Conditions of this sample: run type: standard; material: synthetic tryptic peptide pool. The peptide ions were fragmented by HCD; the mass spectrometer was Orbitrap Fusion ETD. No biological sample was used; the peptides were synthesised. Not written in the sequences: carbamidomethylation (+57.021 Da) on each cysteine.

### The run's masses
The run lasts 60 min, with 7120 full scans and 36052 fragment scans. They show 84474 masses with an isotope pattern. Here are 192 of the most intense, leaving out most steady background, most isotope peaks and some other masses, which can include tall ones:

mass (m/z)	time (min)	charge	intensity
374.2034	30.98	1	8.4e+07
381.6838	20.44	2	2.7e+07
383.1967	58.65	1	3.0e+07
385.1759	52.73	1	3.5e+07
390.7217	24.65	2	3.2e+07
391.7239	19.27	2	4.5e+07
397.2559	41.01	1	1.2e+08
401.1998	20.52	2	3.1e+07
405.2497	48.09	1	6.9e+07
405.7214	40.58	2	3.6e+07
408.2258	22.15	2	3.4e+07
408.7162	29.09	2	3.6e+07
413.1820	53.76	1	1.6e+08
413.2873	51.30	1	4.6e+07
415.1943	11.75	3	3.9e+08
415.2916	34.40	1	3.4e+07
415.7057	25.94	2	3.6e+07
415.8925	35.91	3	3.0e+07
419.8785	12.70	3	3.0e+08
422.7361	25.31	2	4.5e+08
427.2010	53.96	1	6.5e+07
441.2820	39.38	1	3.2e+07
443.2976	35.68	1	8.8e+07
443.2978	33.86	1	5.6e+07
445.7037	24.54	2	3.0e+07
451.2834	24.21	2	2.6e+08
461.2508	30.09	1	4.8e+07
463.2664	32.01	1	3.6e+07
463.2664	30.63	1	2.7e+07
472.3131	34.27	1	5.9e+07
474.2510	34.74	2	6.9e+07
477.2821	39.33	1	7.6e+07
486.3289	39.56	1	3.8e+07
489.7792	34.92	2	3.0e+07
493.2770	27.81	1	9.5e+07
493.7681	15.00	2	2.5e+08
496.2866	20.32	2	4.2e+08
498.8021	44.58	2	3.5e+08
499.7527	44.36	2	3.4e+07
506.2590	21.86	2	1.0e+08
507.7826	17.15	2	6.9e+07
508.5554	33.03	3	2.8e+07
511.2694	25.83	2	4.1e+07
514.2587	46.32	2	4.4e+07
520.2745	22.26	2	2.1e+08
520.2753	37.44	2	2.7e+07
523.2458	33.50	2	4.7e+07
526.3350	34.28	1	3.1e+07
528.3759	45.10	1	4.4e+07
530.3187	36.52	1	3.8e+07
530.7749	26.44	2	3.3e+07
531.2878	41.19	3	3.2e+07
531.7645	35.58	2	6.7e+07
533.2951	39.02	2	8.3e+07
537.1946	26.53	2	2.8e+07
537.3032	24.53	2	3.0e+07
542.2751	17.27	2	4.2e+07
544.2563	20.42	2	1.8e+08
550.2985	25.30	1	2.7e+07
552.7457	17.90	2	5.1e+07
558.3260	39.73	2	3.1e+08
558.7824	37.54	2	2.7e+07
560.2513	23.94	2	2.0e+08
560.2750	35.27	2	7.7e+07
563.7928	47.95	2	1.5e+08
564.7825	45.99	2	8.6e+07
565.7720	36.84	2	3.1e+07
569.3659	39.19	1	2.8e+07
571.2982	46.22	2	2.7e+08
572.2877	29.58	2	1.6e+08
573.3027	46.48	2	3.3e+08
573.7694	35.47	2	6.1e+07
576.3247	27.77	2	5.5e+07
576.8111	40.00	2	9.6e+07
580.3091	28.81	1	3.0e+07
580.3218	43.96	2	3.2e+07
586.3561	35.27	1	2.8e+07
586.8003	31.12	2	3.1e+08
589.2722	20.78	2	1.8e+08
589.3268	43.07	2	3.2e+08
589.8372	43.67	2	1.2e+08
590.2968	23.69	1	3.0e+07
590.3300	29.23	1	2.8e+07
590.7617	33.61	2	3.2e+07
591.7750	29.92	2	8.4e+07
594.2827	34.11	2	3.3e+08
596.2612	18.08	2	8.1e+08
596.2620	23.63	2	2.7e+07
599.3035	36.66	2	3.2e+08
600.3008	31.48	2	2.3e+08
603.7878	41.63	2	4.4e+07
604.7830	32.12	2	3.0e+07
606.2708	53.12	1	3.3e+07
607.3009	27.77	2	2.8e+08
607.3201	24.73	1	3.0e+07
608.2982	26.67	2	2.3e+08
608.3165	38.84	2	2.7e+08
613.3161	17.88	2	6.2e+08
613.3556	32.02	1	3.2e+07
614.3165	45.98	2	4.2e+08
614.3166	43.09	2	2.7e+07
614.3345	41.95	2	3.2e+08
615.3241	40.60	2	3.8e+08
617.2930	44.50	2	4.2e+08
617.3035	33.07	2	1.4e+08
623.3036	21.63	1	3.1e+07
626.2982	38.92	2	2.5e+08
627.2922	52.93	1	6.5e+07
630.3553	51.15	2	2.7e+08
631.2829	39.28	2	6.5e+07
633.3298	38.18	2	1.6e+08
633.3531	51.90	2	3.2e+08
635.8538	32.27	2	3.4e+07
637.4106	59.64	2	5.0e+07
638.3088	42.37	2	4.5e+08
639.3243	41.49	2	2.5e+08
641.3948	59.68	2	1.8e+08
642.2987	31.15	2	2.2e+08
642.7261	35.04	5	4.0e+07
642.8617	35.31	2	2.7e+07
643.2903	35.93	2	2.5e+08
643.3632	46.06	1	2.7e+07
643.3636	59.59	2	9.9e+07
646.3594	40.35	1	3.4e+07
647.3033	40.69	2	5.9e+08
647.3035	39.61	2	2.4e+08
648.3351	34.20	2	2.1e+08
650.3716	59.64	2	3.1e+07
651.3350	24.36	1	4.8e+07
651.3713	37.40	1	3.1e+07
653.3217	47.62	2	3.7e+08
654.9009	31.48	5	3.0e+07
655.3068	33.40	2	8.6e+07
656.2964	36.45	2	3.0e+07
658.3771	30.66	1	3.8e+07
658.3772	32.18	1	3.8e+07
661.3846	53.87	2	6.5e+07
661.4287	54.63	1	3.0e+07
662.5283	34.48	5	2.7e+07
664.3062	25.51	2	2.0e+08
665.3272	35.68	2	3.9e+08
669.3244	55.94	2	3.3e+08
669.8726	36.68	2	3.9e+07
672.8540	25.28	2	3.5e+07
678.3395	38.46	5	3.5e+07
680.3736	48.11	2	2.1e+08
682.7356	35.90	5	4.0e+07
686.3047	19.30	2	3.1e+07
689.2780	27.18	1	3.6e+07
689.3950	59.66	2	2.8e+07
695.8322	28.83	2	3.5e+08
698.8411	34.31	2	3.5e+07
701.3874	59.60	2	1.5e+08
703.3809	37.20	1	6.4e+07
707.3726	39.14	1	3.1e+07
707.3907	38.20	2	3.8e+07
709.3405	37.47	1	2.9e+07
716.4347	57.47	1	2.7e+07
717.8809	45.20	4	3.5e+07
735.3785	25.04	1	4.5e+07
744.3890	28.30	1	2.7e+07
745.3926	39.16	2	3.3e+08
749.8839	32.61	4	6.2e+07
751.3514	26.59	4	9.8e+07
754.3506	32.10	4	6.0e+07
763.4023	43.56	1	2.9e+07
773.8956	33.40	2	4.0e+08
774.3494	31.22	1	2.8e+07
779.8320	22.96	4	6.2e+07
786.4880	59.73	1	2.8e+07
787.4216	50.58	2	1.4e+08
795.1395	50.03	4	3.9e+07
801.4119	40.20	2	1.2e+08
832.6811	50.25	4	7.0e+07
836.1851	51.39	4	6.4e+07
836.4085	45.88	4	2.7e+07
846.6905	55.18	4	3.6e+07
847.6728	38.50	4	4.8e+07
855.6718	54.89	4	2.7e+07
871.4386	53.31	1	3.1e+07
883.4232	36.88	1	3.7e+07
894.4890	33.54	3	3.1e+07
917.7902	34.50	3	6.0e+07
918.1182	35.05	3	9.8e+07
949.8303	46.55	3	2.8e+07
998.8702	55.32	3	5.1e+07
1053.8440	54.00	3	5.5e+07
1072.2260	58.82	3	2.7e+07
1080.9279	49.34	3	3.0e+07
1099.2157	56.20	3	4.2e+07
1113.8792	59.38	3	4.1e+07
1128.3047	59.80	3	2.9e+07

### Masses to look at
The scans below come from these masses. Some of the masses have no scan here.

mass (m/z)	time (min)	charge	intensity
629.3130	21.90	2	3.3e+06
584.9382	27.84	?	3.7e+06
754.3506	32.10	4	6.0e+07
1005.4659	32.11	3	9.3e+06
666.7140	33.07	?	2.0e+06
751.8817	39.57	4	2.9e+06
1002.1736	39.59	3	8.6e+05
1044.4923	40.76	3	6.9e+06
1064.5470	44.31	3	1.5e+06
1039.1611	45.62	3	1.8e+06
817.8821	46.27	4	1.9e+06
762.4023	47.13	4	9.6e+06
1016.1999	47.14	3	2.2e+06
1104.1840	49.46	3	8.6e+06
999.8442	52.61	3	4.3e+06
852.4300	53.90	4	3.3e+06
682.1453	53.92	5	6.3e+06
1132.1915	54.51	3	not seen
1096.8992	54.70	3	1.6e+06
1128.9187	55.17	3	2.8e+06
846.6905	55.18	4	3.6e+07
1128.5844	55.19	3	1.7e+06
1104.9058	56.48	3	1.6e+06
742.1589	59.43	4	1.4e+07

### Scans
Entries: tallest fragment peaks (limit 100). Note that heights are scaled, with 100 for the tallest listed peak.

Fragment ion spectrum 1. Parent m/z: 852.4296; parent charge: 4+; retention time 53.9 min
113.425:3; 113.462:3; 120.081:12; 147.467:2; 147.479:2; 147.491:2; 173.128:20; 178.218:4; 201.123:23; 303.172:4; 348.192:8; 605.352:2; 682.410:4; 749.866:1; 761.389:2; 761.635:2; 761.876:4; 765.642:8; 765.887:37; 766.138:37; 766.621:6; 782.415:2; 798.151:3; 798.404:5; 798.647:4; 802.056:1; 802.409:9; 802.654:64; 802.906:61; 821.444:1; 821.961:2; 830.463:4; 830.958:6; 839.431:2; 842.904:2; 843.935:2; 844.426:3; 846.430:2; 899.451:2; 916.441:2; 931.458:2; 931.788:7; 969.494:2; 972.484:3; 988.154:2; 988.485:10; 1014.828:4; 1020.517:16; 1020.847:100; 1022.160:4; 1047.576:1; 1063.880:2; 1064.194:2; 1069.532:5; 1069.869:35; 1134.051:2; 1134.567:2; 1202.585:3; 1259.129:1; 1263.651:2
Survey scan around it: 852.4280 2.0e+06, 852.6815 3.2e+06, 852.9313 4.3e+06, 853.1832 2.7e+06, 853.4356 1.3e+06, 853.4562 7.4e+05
Candidate: SIFPGLFEIHQGNFQEWITDTQNVAHLHK
Probability correct: 0.90
Alternatives: n/a
Peak annotations: 201.12 -> b2+, 173.13 -> a2+, 1020.52 -> y26+++, 120.08 -> immonium F, 802.41 -> y27++++, 765.64 -> y26++++, 348.19 -> b3+, 931.79 -> y23+++ isotope, 1069.53 -> y18++, 303.17 -> y5++, 931.46 -> y23+++, 988.15 -> y25+++, 1263.65 -> y11+, 839.43 -> y21+++, 605.35 -> y5+, 846.43 -> y14++, 1047.58 -> y9+

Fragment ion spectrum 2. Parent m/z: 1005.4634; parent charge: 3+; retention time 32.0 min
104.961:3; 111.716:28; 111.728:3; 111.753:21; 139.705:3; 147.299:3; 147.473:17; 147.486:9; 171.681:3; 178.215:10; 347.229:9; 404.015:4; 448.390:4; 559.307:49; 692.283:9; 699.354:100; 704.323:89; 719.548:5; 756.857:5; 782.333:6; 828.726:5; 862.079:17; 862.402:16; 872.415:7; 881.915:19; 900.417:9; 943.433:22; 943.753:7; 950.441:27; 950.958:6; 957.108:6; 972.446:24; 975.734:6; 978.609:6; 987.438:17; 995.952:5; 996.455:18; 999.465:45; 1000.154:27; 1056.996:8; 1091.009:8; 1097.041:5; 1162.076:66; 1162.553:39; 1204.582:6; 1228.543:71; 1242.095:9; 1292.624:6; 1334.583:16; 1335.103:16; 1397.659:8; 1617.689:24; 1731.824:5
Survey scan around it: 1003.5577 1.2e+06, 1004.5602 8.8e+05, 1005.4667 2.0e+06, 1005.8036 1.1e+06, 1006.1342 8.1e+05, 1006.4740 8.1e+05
Candidate: VSEDTCPLNVHSYDPQGEGRVDPDLSK
Probability correct: 0.90
Alternatives: n/a
Peak annotations: 699.35 -> y13++, 1228.54 -> b22++, 1162.08 -> y21++, 559.31 -> y5+, 999.47 -> prec-H2O+++, 950.44 -> b17++, 1617.69 -> b14+, 972.45 -> y26+++, 943.43 -> y25+++, 881.92 -> y16++, 1334.58 -> b24++, 1335.10 -> b24++ isotope, 900.42 -> y24+++, 1242.10 -> y22++, 347.23 -> y3+, 1057.00 -> y19++, 943.75 -> y25+++ isotope, 950.96 -> b17++ isotope, 1292.62 -> y23++, 756.86 -> y14++

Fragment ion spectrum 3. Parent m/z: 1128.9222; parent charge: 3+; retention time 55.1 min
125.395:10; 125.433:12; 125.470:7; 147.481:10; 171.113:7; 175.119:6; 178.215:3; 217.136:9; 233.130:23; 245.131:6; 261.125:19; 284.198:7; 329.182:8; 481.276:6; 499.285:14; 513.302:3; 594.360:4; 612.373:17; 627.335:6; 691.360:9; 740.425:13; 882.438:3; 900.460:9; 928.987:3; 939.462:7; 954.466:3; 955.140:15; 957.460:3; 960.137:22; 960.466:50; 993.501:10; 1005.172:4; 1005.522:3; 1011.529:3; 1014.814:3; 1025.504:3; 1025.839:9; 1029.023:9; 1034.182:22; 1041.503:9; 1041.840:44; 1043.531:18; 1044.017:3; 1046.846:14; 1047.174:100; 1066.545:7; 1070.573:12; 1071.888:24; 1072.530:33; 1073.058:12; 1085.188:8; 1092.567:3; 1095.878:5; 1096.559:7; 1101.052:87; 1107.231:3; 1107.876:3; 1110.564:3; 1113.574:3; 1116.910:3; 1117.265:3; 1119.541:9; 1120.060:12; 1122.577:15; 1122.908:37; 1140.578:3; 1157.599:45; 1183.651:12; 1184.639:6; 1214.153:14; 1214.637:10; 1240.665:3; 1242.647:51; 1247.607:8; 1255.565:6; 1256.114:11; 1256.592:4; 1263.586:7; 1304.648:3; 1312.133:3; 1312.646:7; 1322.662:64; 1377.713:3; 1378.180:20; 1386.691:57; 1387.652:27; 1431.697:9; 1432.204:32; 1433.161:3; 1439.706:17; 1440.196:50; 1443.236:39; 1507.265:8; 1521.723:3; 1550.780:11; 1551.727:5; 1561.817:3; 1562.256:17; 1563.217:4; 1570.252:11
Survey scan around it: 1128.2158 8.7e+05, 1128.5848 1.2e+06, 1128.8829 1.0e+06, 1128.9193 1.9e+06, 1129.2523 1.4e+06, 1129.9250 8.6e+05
Candidate: VALSQLQCGLLGSAEQSFLQLEQENHSLKR with an M+1 precursor
Probability correct: 0.99
Alternatives: n/a
Peak annotations: 1101.05 -> y19++, 1322.66 -> y23++, 1386.69 -> y24++, 1242.65 -> y22++, 1157.60 -> y20++, 1443.24 -> y25++, 1122.91 -> prec-NH3+++, 1072.53 -> y18++, 1432.20 -> b26-H2O++, 1071.89 -> y28+++, 1034.18 -> y27+++, 1378.18 -> y24-NH3++, 612.37 -> b6+, 1122.58 -> prec-H2O+++, 499.29 -> b5+, 1214.15 -> y21++, 740.43 -> b7+, 1070.57 -> b10+, 1183.65 -> b11+, 1550.78 -> y27++, 1214.64 -> y21++ isotope, 993.50 -> y16++, 900.46 -> b8+, 1029.02 -> y17++, 691.36 -> y11++, 1507.27 -> y26++, 329.18 -> int LSQ, 939.46 -> b9-H2O+, 284.20 -> b3+, 171.11 -> b2+, 627.34 -> y10++, 481.28 -> b5-H2O+, 175.12 -> y1+, 1184.64 -> b11+ isotope, 594.36 -> b6-H2O+, 882.44 -> b8-H2O+, 1011.53 -> y8+, 1240.67 -> b12+, 928.99 -> y15++, 1140.58 -> y9+

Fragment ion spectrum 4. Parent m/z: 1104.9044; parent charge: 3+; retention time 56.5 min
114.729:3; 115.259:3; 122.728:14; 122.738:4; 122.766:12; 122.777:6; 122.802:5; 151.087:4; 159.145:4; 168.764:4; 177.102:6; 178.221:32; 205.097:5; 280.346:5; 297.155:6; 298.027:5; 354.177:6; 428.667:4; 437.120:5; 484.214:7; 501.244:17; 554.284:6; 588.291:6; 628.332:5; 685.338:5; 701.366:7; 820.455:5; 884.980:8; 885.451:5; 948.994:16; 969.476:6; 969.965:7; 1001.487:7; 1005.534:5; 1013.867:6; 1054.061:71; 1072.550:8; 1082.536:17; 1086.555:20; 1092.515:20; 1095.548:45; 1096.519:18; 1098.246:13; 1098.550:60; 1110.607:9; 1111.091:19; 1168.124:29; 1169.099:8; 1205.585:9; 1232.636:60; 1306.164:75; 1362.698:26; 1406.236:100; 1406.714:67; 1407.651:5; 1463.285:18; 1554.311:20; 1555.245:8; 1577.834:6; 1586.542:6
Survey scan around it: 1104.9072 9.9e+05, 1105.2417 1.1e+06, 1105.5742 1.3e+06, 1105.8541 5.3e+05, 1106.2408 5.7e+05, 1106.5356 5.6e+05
Candidate: AVKNFTEVHPDYGSHIQALLDKYNAEKPK
Probability correct: 0.55
Alternatives: n/a
Peak annotations: 1406.71 -> b25++, 1232.64 -> b22++, 1095.55 -> y19++, 1362.70 -> b24-NH3++, 1086.56 -> y19-H2O++, 1111.09 -> b20++, 701.37 -> b12++

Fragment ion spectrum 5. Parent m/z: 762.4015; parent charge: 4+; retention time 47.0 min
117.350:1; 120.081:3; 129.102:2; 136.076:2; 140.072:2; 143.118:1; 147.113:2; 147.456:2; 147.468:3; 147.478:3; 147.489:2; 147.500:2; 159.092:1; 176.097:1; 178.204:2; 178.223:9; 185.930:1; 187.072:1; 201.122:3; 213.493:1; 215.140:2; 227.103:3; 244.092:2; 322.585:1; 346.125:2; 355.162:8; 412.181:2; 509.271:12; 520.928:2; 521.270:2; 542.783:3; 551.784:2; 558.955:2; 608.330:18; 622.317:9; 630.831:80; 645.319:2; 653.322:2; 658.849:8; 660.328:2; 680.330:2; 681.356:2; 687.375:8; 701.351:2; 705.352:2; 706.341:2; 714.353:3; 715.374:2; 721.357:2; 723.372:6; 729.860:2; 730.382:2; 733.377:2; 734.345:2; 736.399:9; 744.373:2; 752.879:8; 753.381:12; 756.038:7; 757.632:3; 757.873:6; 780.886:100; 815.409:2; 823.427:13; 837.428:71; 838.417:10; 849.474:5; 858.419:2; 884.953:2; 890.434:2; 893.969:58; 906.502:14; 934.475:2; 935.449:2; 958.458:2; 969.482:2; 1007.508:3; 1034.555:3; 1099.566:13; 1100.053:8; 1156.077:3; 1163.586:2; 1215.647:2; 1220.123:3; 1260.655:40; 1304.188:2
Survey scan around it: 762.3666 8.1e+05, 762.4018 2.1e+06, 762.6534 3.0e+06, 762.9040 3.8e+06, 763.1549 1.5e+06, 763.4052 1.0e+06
Candidate: TARHSVLSSYLTEDILPEQGLQVSFQK
Probability correct: 0.99
Alternatives: n/a
Peak annotations: 780.89 -> b14++, 630.83 -> y11++, 837.43 -> b15++, 893.97 -> b16++, 1260.66 -> y11+, 608.33 -> y5+, 906.50 -> y8+, 1099.57 -> b20++, 509.27 -> y4+, 622.32 -> y11-NH3++, 736.40 -> y6+, 1100.05 -> b20++ isotope, 658.85 -> b12++, 355.16 -> int PEQ, 687.38 -> y12++, 723.37 -> b13++, 849.47 -> y7+, 1034.56 -> y9+, 227.10 -> int PE, 1220.12 -> b22++, 120.08 -> immonium F, 201.12 -> int LS, 542.78 -> b10-H2O++, 884.95 -> b16-H2O++, 653.32 -> int PEQGLQ, 520.93 -> b14+++, 1215.65 -> b11+, 1304.19 -> b24-H2O++, 551.78 -> b10++, 147.11 -> y1+, 346.13 -> int TED, 136.08 -> immonium Y, 733.38 -> b20+++, 129.10 -> y1-H2O+, 215.14 -> int LT, 521.27 -> b14+++ isotope, 412.18 -> int PEQG

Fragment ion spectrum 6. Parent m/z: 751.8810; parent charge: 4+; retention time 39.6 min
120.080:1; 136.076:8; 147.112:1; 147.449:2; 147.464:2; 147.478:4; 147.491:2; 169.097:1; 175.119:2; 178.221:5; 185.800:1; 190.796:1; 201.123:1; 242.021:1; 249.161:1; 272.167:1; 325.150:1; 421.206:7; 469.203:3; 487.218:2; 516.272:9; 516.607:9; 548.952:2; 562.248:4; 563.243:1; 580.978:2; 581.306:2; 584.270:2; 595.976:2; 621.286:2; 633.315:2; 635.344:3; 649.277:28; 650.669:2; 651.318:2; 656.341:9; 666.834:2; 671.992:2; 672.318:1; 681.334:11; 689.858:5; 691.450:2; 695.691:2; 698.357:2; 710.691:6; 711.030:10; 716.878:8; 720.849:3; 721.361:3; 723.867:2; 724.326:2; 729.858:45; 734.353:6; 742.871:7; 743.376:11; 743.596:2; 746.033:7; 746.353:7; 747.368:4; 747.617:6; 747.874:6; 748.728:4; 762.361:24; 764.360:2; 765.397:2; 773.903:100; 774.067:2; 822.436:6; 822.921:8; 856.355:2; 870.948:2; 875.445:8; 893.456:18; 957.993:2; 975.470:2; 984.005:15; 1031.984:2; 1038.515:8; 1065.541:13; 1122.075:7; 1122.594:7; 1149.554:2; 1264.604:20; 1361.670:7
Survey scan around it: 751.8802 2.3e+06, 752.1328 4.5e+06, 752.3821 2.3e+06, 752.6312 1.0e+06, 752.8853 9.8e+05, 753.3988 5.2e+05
Candidate: PAPKLALPGHAESYNPPPEYLLSEEER
Probability correct: 0.99
Alternatives: n/a
Peak annotations: 773.90 -> b15++, 729.86 -> y12++, 649.28 -> y5+, 762.36 -> y6+, 1264.60 -> y10+, 984.01 -> b19++, 1065.54 -> b20++, 681.33 -> y11++, 711.03 -> b20+++ isotope, 516.61 -> b15+++ isotope, 656.34 -> b19+++, 516.27 -> b15+++, 1038.52 -> y8+, 716.88 -> b14++, 875.45 -> y7+, 136.08 -> immonium Y, 1122.59 -> b21++ isotope, 1122.08 -> b21++, 1361.67 -> y11+, 421.21 -> int PPPE, 822.44 -> b16++, 710.69 -> b20+++, 747.62 -> prec-NH3++++, 747.87 -> prec-NH3++++ isotope, 562.25 -> y4+, 747.37 -> prec-H2O++++, 721.36 -> y12-H2O++ isotope, 635.34 -> b13++, 720.85 -> y12-H2O++, 765.40 -> b15-NH3++, 691.45 -> b7+, 581.31 -> b17+++ isotope, 584.27 -> int PPPEY, 870.95 -> b17++, 1149.55 -> y9-H2O+, 580.98 -> b17+++, 175.12 -> y1+, 487.22 -> int PPEY, 672.32 -> y11-H2O++, 563.24 -> y4+ isotope, 201.12 -> int LS, 169.10 -> b2+

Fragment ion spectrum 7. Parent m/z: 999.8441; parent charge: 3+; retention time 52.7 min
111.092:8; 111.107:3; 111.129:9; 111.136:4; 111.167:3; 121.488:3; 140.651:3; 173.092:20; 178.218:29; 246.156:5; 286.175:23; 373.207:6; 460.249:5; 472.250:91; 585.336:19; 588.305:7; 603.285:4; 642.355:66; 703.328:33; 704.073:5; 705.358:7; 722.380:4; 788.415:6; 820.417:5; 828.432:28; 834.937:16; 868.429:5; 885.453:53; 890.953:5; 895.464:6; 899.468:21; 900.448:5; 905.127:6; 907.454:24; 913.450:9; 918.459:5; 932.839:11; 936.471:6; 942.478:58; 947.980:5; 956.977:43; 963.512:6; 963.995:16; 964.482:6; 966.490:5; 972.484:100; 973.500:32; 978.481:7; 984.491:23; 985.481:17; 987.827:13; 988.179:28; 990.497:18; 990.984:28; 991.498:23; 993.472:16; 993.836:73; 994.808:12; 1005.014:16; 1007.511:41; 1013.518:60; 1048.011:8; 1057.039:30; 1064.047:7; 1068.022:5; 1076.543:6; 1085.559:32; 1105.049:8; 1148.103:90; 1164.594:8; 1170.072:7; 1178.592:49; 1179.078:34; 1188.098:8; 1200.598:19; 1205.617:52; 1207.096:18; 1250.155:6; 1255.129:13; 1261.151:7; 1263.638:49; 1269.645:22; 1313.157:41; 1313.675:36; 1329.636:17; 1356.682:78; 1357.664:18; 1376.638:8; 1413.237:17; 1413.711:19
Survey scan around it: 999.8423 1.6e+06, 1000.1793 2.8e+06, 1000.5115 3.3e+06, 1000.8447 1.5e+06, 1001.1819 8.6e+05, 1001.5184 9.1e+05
Candidate: TALSSQDPALSLKENLEDISGWGLPEAR
Probability correct: 0.99
Alternatives: n/a
Peak annotations: 972.48 -> y9+, 472.25 -> y4+, 1148.10 -> y21++, 1356.68 -> y25++, 993.84 -> prec-H2O+++, 642.36 -> y6+, 1013.52 -> b19++, 942.48 -> y26+++, 885.45 -> y8+, 1205.62 -> y22++, 1263.64 -> b24++, 1178.59 -> b22++, 956.98 -> b18++, 1313.16 -> y24++, 1007.51 -> y18++, 1313.68 -> y24++ isotope, 1179.08 -> b22++ isotope, 703.33 -> b7+, 973.50 -> y9+ isotope, 1085.56 -> y10+, 1057.04 -> b20++, 828.43 -> y7+, 907.45 -> y16++, 286.18 -> b3+, 984.49 -> b10+, 1269.65 -> y23++, 899.47 -> b17++, 173.09 -> b2+, 585.34 -> y5+, 1200.60 -> y11+, 1207.10 -> b23++, 985.48 -> b10+ isotope, 1329.64 -> y12+, 1413.24 -> y26++, 964.00 -> y17++, 834.94 -> b16++, 1005.01 -> b19-NH3++, 1255.13 -> b24-NH3++, 1048.01 -> b20-H2O++, 588.31 -> b6+, 1064.05 -> y19++, 1170.07 -> b22-NH3++, 1261.15 -> y23-NH3++, 373.21 -> b4+, 1076.54 -> b21-H2O++, 964.48 -> y17++ isotope, 890.95 -> b17-NH3++, 947.98 -> b18-H2O++, 966.49 -> b10-H2O+, 868.43 -> y8-NH3+, 246.16 -> y2+

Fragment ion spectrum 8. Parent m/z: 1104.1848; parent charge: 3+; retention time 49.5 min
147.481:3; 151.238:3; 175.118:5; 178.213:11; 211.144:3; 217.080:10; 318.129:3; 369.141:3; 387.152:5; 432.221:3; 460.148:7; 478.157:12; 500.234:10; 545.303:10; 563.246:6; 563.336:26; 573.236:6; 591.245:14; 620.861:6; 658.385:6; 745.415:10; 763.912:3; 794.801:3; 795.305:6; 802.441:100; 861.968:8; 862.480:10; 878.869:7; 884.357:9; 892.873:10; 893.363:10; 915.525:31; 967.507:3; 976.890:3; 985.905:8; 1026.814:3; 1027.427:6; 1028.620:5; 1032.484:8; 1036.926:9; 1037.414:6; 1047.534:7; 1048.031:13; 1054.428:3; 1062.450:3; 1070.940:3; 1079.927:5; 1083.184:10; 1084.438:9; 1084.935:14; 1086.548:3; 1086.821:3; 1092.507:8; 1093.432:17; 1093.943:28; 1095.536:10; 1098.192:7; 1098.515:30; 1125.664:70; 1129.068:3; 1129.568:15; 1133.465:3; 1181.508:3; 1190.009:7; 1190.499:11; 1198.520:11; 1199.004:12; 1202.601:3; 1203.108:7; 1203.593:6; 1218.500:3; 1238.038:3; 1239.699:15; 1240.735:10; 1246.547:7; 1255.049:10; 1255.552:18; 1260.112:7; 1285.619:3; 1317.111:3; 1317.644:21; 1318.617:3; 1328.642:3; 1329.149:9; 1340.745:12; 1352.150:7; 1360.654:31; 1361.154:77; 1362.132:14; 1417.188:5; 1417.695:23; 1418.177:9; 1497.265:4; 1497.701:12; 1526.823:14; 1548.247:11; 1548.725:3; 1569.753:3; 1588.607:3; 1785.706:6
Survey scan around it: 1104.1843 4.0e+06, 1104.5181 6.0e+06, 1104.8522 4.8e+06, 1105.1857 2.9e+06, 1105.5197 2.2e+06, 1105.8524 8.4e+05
Candidate: SETCISNDFYSHM[+15.9949]PVGETNPLIGSLLQER
Probability correct: 0.99
Alternatives: n/a
Peak annotations: 802.44 -> y7+, 1361.15 -> y24++ isotope, 1125.66 -> y10+, 1360.65 -> y24++, 915.53 -> y8+, 1098.52 -> prec-NH3+++, 1093.94 -> b19++ isotope, 563.34 -> y10++, 1255.55 -> b22++ isotope, 1093.43 -> b19++, 1239.70 -> y11+, 1084.94 -> b19-NH3++, 1526.82 -> y14+, 591.25 -> b5+, 1048.03 -> y19++ isotope, 1340.75 -> y12+, 1199.00 -> b21++ isotope, 478.16 -> b4+, 1190.50 -> b21-NH3++ isotope, 1198.52 -> b21++, 217.08 -> b2+, 1255.05 -> b22++, 545.30 -> y4+, 862.48 -> y16++ isotope, 893.36 -> b15++ isotope, 892.87 -> b15++, 745.42 -> y6+, 1084.44 -> b19-H2O++, 884.36 -> b15-NH3++, 1329.15 -> y24-CH4SO++ isotope, 985.91 -> b17++, 861.97 -> y16++, 1098.19 -> prec-H2O+++, 460.15 -> b4-H2O+, 1203.11 -> y21++ isotope, 1246.55 -> b22-NH3++, 1260.11 -> y22++, 1190.01 -> b21-NH3++, 1047.53 -> y19++, 1352.15 -> y24-NH3++, 1203.59 -> y21++ 2nd isotope, 573.24 -> b5-H2O+, 658.39 -> y5+, 1027.43 -> b18-H2O++, 563.25 -> a5+, 1417.19 -> y25++, 175.12 -> y1+, 1028.62 -> y9+, 432.22 -> y3+, 1317.11 -> y23++, 976.89 -> b17-H2O++, 1129.07 -> y20++, 1328.64 -> y24-CH4SO++, 794.80 -> b13++, 318.13 -> b3+, 1133.47 -> b20-NH3++, 763.91 -> y14++, 1054.43 -> b9+, 1202.60 -> y21++, 211.14 -> int PL, 1588.61 -> b13+

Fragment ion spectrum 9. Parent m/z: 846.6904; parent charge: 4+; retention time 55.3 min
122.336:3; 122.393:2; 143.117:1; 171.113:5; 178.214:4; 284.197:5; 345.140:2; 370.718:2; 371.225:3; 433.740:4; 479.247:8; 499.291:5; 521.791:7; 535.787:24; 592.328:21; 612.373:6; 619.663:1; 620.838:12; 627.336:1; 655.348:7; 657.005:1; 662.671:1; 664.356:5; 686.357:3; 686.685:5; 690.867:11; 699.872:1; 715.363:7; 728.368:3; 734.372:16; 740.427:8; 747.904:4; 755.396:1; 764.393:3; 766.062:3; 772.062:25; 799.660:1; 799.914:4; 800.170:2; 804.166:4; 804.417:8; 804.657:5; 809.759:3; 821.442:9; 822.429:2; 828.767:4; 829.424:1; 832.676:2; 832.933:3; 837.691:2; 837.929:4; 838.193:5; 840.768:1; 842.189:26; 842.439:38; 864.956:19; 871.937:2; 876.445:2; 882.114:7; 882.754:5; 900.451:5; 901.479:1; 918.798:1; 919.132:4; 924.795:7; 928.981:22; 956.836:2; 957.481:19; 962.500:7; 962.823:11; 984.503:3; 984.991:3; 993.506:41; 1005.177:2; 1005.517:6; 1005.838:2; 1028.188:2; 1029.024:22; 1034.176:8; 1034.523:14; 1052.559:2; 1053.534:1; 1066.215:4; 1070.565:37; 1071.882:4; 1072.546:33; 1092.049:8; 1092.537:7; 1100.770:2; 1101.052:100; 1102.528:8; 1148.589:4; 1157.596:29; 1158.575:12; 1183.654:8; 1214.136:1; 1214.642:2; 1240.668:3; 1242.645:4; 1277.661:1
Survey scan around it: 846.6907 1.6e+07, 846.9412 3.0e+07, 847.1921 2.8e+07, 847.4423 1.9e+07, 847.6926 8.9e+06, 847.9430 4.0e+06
Candidate: VALSQLQCGLLGSAEQSFLQLEQENHSLKR
Probability correct: 0.99
Alternatives: n/a
Peak annotations: 1101.05 -> y19++, 993.51 -> y16++, 842.44 -> prec-NH3++++, 1070.57 -> b10+, 1072.55 -> y18++, 1157.60 -> y20++, 842.19 -> prec-H2O++++, 772.06 -> y20+++, 1029.02 -> y17++, 928.98 -> y15++, 864.96 -> y14++, 957.48 -> b9+, 734.37 -> y19+++, 1034.52 -> y27+++ isotope, 962.82 -> y25+++ isotope, 821.44 -> y13++, 1034.18 -> y27+++, 1183.65 -> b11+, 804.42 -> y28++++ isotope, 740.43 -> b7+, 1092.05 -> y19-H2O++, 962.50 -> y25+++, 924.80 -> y24+++, 1092.54 -> y19-NH3++, 882.11 -> y23+++, 715.36 -> y18+++, 612.37 -> b6+, 900.45 -> b8+, 284.20 -> b3+, 171.11 -> b2+, 499.29 -> b5+, 686.69 -> y17+++ isotope, 804.66 -> y28++++ 2nd isotope, 747.90 -> y12++, 804.17 -> y28++++, 1071.88 -> y28+++, 1148.59 -> y20-H2O++, 1242.65 -> y22++, 828.77 -> y22+++, 686.36 -> y17+++, 1240.67 -> b12+, 371.23 -> b4+, 984.99 -> y16-NH3++, 984.50 -> y16-H2O++, 809.76 -> y21+++, 345.14 -> int EQS, 1214.64 -> y21++ isotope, 1052.56 -> b10-H2O+, 1005.18 -> y26+++, 1053.53 -> b10-NH3+, 619.66 -> y15+++, 143.12 -> a2+, 1214.14 -> y21++, 627.34 -> y10++, 662.67 -> y16+++

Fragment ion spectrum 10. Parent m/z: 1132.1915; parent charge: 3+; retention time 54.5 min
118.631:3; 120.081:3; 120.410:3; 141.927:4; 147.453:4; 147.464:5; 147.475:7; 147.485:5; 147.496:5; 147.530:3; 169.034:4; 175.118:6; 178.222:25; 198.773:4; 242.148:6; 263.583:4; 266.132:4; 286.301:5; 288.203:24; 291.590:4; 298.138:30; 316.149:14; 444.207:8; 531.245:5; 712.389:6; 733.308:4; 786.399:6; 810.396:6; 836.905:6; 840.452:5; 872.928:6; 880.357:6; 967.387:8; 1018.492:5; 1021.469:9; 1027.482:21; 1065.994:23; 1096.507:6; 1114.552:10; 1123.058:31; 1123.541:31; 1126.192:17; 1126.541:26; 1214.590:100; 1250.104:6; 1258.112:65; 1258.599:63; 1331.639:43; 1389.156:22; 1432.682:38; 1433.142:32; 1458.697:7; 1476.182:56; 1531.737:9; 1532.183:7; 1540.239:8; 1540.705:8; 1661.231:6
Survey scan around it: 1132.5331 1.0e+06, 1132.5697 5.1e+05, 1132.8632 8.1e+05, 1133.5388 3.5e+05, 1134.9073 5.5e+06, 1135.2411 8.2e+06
Candidate: DSIQSSDFSPTVNCLATGSWDSTVHIWDLR
Probability correct: 0.90
Alternatives: n/a
Peak annotations: 1214.59 -> y21++, 1258.11 -> y22++, 1258.60 -> y22++ isotope, 1476.18 -> y26++, 1331.64 -> y23++, 1432.68 -> y25++, 298.14 -> b3-H2O+, 1126.54 -> prec-NH3+++, 288.20 -> y2+, 1065.99 -> y18++, 1389.16 -> y24++, 1126.19 -> prec-H2O+++, 316.15 -> b3+, 1531.74 -> y27-NH3++, 967.39 -> b9+, 444.21 -> b4+, 1540.24 -> y27++, 880.36 -> b8+, 786.40 -> y13++, 836.91 -> y14++, 175.12 -> y1+, 242.15 -> int IQ, 531.25 -> b5+, 733.31 -> b7+, 120.08 -> immonium F

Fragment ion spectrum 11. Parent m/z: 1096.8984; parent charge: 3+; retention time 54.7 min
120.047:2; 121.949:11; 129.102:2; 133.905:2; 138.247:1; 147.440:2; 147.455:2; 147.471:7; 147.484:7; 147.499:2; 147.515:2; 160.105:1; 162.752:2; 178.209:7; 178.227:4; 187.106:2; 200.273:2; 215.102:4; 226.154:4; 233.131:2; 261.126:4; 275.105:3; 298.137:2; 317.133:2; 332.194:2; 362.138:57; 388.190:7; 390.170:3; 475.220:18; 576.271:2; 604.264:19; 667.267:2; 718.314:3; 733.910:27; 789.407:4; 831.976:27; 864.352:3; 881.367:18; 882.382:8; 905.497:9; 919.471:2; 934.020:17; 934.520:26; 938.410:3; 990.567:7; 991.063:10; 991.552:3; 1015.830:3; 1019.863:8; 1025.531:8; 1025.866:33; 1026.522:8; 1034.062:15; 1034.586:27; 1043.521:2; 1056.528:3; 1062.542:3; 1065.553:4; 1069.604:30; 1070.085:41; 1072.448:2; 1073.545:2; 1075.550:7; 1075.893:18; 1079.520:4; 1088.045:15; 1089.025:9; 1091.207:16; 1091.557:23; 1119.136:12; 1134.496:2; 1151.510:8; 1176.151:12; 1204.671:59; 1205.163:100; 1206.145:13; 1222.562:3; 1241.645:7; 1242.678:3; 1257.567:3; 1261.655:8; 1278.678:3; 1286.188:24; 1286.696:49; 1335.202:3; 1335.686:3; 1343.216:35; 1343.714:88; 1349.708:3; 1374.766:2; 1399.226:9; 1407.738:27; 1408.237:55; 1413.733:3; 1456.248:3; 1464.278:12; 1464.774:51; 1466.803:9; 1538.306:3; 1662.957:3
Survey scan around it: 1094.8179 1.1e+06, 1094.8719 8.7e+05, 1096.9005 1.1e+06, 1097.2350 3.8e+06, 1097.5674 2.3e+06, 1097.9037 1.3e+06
Candidate: DVM[+15.9949]LENYGNVASLGFPVPKPELISQLEQGK
Probability correct: 0.99
Alternatives: n/a
Peak annotations: 1205.16 -> y23++ isotope, 1343.71 -> y25++ isotope, 1204.67 -> y23++, 362.14 -> b3+, 1408.24 -> y26++ isotope, 1286.70 -> y24++ isotope, 1343.22 -> y25++, 1069.60 -> y20++, 1407.74 -> y26++, 733.91 -> y13++, 831.98 -> y15++, 934.52 -> y17++ isotope, 1286.19 -> y24++, 1091.56 -> prec-NH3+++ isotope, 604.26 -> b5+, 475.22 -> b4+, 881.37 -> b7+, 934.02 -> y17++, 1091.21 -> prec-NH3+++, 1034.06 -> y19++, 1464.28 -> y27++, 1176.15 -> y22++, 1119.14 -> y21++, 991.06 -> y18++ isotope, 1466.80 -> y13+, 1399.23 -> y26-NH3++, 905.50 -> y16++, 1151.51 -> b10+, 1025.53 -> y28+++, 882.38 -> b7+ isotope, 1241.65 -> y11+, 990.57 -> y18++, 789.41 -> y7+, 215.10 -> b2+, 261.13 -> int M[+15.9949]L, 226.15 -> int PK, 864.35 -> b7-NH3+, 938.41 -> b8+, 1349.71 -> b25-NH3++, 718.31 -> b6+, 1662.96 -> y15+, 991.55 -> y18++ 2nd isotope, 390.17 -> int M[+15.9949]LE, 1222.56 -> b11+, 1134.50 -> b10-NH3+, 576.27 -> a5+, 233.13 -> int M[+15.9949]L-CO, 332.19 -> y3+, 298.14 -> b3-CH4SO+, 187.11 -> a2+, 129.10 -> y1-H2O+

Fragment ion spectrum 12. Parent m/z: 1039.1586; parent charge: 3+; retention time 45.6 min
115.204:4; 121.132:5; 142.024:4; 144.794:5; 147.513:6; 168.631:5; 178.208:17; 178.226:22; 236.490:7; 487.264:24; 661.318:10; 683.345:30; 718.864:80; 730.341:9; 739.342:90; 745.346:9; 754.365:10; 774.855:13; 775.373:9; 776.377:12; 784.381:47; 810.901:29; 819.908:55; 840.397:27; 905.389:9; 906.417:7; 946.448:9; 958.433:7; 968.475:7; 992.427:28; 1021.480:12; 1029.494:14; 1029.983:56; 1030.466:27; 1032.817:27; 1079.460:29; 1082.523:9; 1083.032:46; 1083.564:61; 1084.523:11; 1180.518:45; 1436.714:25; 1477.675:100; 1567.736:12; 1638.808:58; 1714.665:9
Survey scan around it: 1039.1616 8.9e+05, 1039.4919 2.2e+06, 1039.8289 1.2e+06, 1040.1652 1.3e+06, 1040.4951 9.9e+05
Candidate: SPLESLSLHGCLAAMAPSITSSEDSSPSQR
Probability correct: 0.90
Alternatives: n/a
Peak annotations: 1477.68 -> y14+, 739.34 -> y14++, 718.86 -> b14++, 1638.81 -> b16+, 819.91 -> b16++, 784.38 -> b15++, 1180.52 -> y11+, 683.35 -> b13++, 810.90 -> b16-H2O++, 1079.46 -> y10+, 992.43 -> y9+, 840.40 -> y16++, 1436.71 -> b14+, 487.26 -> y4+, 774.86 -> y15++, 1567.74 -> b15+, 776.38 -> y7+, 661.32 -> y6+, 730.34 -> y14-H2O++, 775.37 -> b15-H2O++, 905.39 -> y8+, 968.48 -> b19++

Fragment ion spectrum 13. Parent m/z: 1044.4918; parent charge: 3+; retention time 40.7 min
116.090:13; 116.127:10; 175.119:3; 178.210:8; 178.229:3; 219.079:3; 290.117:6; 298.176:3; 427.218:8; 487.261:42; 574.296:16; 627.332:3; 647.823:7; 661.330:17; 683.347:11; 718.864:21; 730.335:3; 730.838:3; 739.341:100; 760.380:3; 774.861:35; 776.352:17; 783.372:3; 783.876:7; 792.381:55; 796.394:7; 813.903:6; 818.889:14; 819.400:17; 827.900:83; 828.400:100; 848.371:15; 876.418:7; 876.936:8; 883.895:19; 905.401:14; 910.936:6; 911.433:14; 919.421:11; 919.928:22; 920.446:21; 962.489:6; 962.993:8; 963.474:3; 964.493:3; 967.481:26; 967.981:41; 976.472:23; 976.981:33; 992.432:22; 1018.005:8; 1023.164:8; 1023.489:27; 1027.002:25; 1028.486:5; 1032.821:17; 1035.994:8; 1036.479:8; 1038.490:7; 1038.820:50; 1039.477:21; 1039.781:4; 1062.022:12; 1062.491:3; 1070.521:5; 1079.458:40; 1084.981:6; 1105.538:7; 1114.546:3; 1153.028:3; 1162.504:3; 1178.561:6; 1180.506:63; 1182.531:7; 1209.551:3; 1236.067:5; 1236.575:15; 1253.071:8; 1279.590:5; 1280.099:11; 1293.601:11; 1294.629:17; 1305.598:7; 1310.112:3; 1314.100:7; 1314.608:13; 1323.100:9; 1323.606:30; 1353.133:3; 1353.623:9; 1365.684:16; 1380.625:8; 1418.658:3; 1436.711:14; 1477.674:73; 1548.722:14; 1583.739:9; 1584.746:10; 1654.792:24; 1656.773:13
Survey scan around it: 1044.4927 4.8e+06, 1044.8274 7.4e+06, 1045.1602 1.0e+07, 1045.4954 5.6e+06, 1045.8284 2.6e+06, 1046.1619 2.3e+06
Against scan 12, this peptide measures about 16.00 Da heavier. Shared peaks include scan 12's y6+, y8+, y9+, y10+, y11+, y14+, y14++ and y15++. Moved by the same mass, divided by the ion's charge: scan 12's b15+ to 1583.74, b15++ to 792.38, b16+ to 1654.79, b16++ to 827.90, b19++ to 976.47.
Candidate: SPLESLSLHGCLAAM[+15.9949]APSITSSEDSSPSQR
Probability correct: 0.99
Alternatives: n/a
Peak annotations: 739.34 -> y14++, 828.40 -> b16++ isotope, 827.90 -> b16++, 1477.67 -> y14+, 1180.51 -> y11+, 792.38 -> b15++, 1038.82 -> prec-NH3+++, 487.26 -> y4+, 967.98 -> b19-H2O++ isotope, 1079.46 -> y10+, 774.86 -> y15++, 976.98 -> b19++ isotope, 1023.49 -> prec-CH4SO+++ isotope, 967.48 -> b19-H2O++, 1027.00 -> b20++, 1654.79 -> b16+, 976.47 -> b19++, 919.93 -> b18++, 992.43 -> y9+, 718.86 -> b14++, 883.90 -> y17++, 819.40 -> b16-H2O++ isotope, 776.35 -> y7+, 1294.63 -> b12+, 661.33 -> y6+, 574.30 -> y5+, 1365.68 -> b13+, 1236.58 -> b24++ isotope, 848.37 -> y16++, 1436.71 -> b14+, 905.40 -> y8+, 1548.72 -> y15+, 818.89 -> b16-H2O++, 1314.61 -> b26-H2O++ isotope, 919.42 -> y18++, 1280.10 -> b25++ isotope, 683.35 -> b13++, 1293.60 -> y12+, 1584.75 -> b15+ isotope, 1583.74 -> b15+, 1353.62 -> y26++ isotope, 1323.10 -> b26++, 1380.63 -> y13+, 427.22 -> b4+, 1018.01 -> b20-H2O++, 1023.16 -> prec-CH4SO+++, 1253.07 -> y24++, 647.82 -> b12++, 1038.49 -> prec-H2O+++, 876.42 -> b17++, 1314.10 -> b26-H2O++, 290.12 -> int AAM[+15.9949], 1178.56 -> b23++, 910.94 -> b18-H2O++, 1070.52 -> b21++, 1236.07 -> b24++, 1279.59 -> b25++, 1353.13 -> y26++, 175.12 -> y1+, 964.49 -> b9+, 783.37 -> b15-H2O++, 298.18 -> b3+, 1153.03 -> y22++, 627.33 -> b6+, 1162.50 -> y11-H2O+, 1209.55 -> y23++, 730.84 -> y14-NH3++, 219.08 -> int AM[+15.9949], 730.34 -> y14-H2O++

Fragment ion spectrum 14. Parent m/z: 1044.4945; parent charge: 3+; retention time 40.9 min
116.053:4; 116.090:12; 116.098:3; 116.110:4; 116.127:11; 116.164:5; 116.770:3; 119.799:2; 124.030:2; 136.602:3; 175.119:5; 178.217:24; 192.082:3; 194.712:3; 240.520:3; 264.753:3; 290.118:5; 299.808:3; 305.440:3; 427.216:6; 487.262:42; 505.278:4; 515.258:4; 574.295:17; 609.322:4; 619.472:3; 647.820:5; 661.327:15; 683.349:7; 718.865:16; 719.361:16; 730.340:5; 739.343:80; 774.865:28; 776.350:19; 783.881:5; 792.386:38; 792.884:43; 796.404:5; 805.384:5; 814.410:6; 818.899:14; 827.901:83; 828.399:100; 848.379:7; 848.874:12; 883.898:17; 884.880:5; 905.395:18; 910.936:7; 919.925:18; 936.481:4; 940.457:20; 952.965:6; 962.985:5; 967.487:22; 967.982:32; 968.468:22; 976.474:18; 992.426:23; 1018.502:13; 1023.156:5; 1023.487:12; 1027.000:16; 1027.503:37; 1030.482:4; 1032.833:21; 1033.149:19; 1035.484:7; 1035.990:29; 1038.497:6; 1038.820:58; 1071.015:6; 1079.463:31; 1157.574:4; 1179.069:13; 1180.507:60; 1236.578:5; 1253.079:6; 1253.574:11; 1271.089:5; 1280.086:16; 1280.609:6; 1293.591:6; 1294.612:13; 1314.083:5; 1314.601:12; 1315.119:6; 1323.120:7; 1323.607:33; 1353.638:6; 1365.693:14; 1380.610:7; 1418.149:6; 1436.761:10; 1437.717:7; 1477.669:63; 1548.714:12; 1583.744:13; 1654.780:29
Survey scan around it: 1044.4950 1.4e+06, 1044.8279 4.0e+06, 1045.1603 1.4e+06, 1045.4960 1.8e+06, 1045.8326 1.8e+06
The same precursor as scan 13 and at about the same time. The peaks in common include scan 13's y13+, y14+, y14++, y15+, y15++, y16++, y17++ and y24++.
Candidate: SPLESLSLHGCLAAM[+15.9949]APSITSSEDSSPSQR
Probability correct: 0.99
Alternatives: n/a
Peak annotations: 828.40 -> b16++ isotope, 827.90 -> b16++, 739.34 -> y14++, 1477.67 -> y14+, 1180.51 -> y11+, 1038.82 -> prec-NH3+++, 792.88 -> b15++ isotope, 487.26 -> y4+, 792.39 -> b15++, 1027.50 -> b20++ isotope, 967.98 -> b19-H2O++ isotope, 1079.46 -> y10+, 1654.78 -> b16+, 774.87 -> y15++, 992.43 -> y9+, 968.47 -> b19-H2O++ 2nd isotope, 967.49 -> b19-H2O++, 776.35 -> y7+, 905.40 -> y8+, 919.93 -> b18++, 976.47 -> b19++, 883.90 -> y17++, 574.30 -> y5+, 1027.00 -> b20++, 719.36 -> b14++ isotope, 718.87 -> b14++, 661.33 -> y6+, 818.90 -> b16-H2O++, 1365.69 -> b13+, 1294.61 -> b12+, 1583.74 -> b15+, 1023.49 -> prec-CH4SO+++ isotope, 848.87 -> y16++ isotope, 1314.60 -> b26-H2O++ isotope, 1548.71 -> y15+, 1253.57 -> y24++ isotope, 1436.76 -> b14+, 910.94 -> b18-H2O++, 683.35 -> b13++, 1323.12 -> b26++, 848.38 -> y16++, 1380.61 -> y13+, 1315.12 -> b26-H2O++ 2nd isotope, 1038.50 -> prec-H2O+++, 427.22 -> b4+, 1253.08 -> y24++, 1293.59 -> y12+, 1023.16 -> prec-CH4SO+++, 290.12 -> int AAM[+15.9949], 730.34 -> y14-H2O++, 1314.08 -> b26-H2O++, 175.12 -> y1+, 647.82 -> b12++, 609.32 -> b6-H2O+

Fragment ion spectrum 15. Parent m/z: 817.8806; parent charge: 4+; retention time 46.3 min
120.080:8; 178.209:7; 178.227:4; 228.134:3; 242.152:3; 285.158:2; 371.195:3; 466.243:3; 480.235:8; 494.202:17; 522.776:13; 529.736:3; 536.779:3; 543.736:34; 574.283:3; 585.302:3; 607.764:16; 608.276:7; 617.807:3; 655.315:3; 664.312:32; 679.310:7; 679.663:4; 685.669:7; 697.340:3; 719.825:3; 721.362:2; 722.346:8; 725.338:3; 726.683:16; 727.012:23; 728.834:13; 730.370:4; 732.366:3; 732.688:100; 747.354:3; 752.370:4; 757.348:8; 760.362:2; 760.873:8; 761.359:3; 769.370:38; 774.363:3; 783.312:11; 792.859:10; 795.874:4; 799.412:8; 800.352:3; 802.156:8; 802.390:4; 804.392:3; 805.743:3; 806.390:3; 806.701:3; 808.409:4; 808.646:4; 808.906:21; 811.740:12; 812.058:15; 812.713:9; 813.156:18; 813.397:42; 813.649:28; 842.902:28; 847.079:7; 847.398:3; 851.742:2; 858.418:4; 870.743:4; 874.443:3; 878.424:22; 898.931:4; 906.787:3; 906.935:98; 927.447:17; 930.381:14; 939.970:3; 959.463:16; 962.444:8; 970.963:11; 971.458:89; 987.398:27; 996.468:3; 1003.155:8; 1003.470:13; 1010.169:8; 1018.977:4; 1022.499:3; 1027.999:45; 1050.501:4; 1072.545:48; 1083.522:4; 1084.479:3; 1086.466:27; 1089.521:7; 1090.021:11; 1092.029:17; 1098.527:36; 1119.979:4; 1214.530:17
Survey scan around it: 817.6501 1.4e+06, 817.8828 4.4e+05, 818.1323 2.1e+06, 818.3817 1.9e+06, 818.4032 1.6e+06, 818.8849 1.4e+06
Candidate: HQCEDIFGVQLEGAFPDTM[+15.9949]TKCAELLSR
Probability correct: 0.90
Alternatives: n/a
Peak annotations: 906.94 -> y16++, 971.46 -> y17++, 1028.00 -> y18++, 769.37 -> y13++, 543.74 -> b9++, 664.31 -> b11++, 842.90 -> y14++, 1086.47 -> b9+, 987.40 -> b8+, 878.42 -> y15++, 494.20 -> b8++, 1214.53 -> b10+, 1092.03 -> y19++, 607.76 -> b10++, 930.38 -> b7+, 728.83 -> b12++, 783.31 -> b6+, 792.86 -> b14++, 120.08 -> immonium F, 757.35 -> b13++, 962.44 -> y17-H2O++, 685.67 -> y18+++, 1083.52 -> y19-NH3++, 1018.98 -> y18-H2O++, 242.15 -> int QL, 228.13 -> int VQ, 371.20 -> int QLE, 719.83 -> b12-H2O++, 655.32 -> b11-H2O++, 285.16 -> int GVQ, 760.36 -> y13-H2O++

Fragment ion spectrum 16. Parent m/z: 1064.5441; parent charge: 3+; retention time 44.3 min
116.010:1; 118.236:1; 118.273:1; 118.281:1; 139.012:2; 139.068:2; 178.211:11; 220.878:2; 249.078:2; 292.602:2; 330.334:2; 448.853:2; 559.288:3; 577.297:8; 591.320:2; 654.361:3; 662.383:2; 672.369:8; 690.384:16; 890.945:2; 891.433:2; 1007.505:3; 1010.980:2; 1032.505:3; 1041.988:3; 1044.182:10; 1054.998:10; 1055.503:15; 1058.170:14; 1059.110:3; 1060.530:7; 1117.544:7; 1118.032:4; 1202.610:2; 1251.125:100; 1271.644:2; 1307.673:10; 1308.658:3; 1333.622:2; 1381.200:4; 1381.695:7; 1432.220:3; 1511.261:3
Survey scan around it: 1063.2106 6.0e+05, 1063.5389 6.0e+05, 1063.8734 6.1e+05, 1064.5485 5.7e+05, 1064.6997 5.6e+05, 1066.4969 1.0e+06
Candidate: AVASTFIPGLNPQNPHYIPGYTGHCPLLR with an M+1 precursor
Probability correct: 0.40
Alternatives: n/a
Peak annotations: 1251.13 -> y22++, 690.38 -> b7+, 1307.67 -> y23++, 672.37 -> b7-H2O+, 577.30 -> b6+, 1117.54 -> y19++, 1381.70 -> y24++ isotope, 1060.53 -> y18++, 1118.03 -> y19++ isotope, 1381.20 -> y24++, 1007.51 -> y27+++, 559.29 -> b6-H2O+, 662.38 -> a7+, 890.95 -> y15++, 1202.61 -> y21++, 891.43 -> y15++ isotope

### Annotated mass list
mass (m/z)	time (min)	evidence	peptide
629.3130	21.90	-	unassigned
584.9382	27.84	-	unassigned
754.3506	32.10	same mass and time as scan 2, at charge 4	VSEDTCPLNVHSYDPQGEGRVDPDLSK
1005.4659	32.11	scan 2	VSEDTCPLNVHSYDPQGEGRVDPDLSK
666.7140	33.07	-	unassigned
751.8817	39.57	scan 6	PAPKLALPGHAESYNPPPEYLLSEEER
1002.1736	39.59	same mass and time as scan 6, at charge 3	PAPKLALPGHAESYNPPPEYLLSEEER
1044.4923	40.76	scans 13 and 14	SPLESLSLHGCLAAM[+15.9949]APSITSSEDSSPSQR
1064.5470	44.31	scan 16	AVASTFIPGLNPQNPHYIPGYTGHCPLLR with an M+1 precursor (only a guess)
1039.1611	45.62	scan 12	SPLESLSLHGCLAAMAPSITSSEDSSPSQR
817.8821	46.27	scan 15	HQCEDIFGVQLEGAFPDTM[+15.9949]TKCAELLSR
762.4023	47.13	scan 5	TARHSVLSSYLTEDILPEQGLQVSFQK
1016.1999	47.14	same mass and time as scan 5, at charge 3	TARHSVLSSYLTEDILPEQGLQVSFQK
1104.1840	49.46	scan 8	SETCISNDFYSHM[+15.9949]PVGETNPLIGSLLQER
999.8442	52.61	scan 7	TALSSQDPALSLKENLEDISGWGLPEAR
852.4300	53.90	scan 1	SIFPGLFEIHQGNFQEWITDTQNVAHLHK
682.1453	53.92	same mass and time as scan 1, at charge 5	SIFPGLFEIHQGNFQEWITDTQNVAHLHK
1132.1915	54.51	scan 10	DSIQSSDFSPTVNCLATGSWDSTVHIWDLR
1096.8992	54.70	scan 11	DVM[+15.9949]LENYGNVASLGFPVPKPELISQLEQGK
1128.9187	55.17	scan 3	VALSQLQCGLLGSAEQSFLQLEQENHSLKR with an M+1 precursor
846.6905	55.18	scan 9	VALSQLQCGLLGSAEQSFLQLEQENHSLKR
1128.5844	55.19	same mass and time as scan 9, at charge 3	VALSQLQCGLLGSAEQSFLQLEQENHSLKR
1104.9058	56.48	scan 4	AVKNFTEVHPDYGSHIQALLDKYNAEKPK (uncertain)
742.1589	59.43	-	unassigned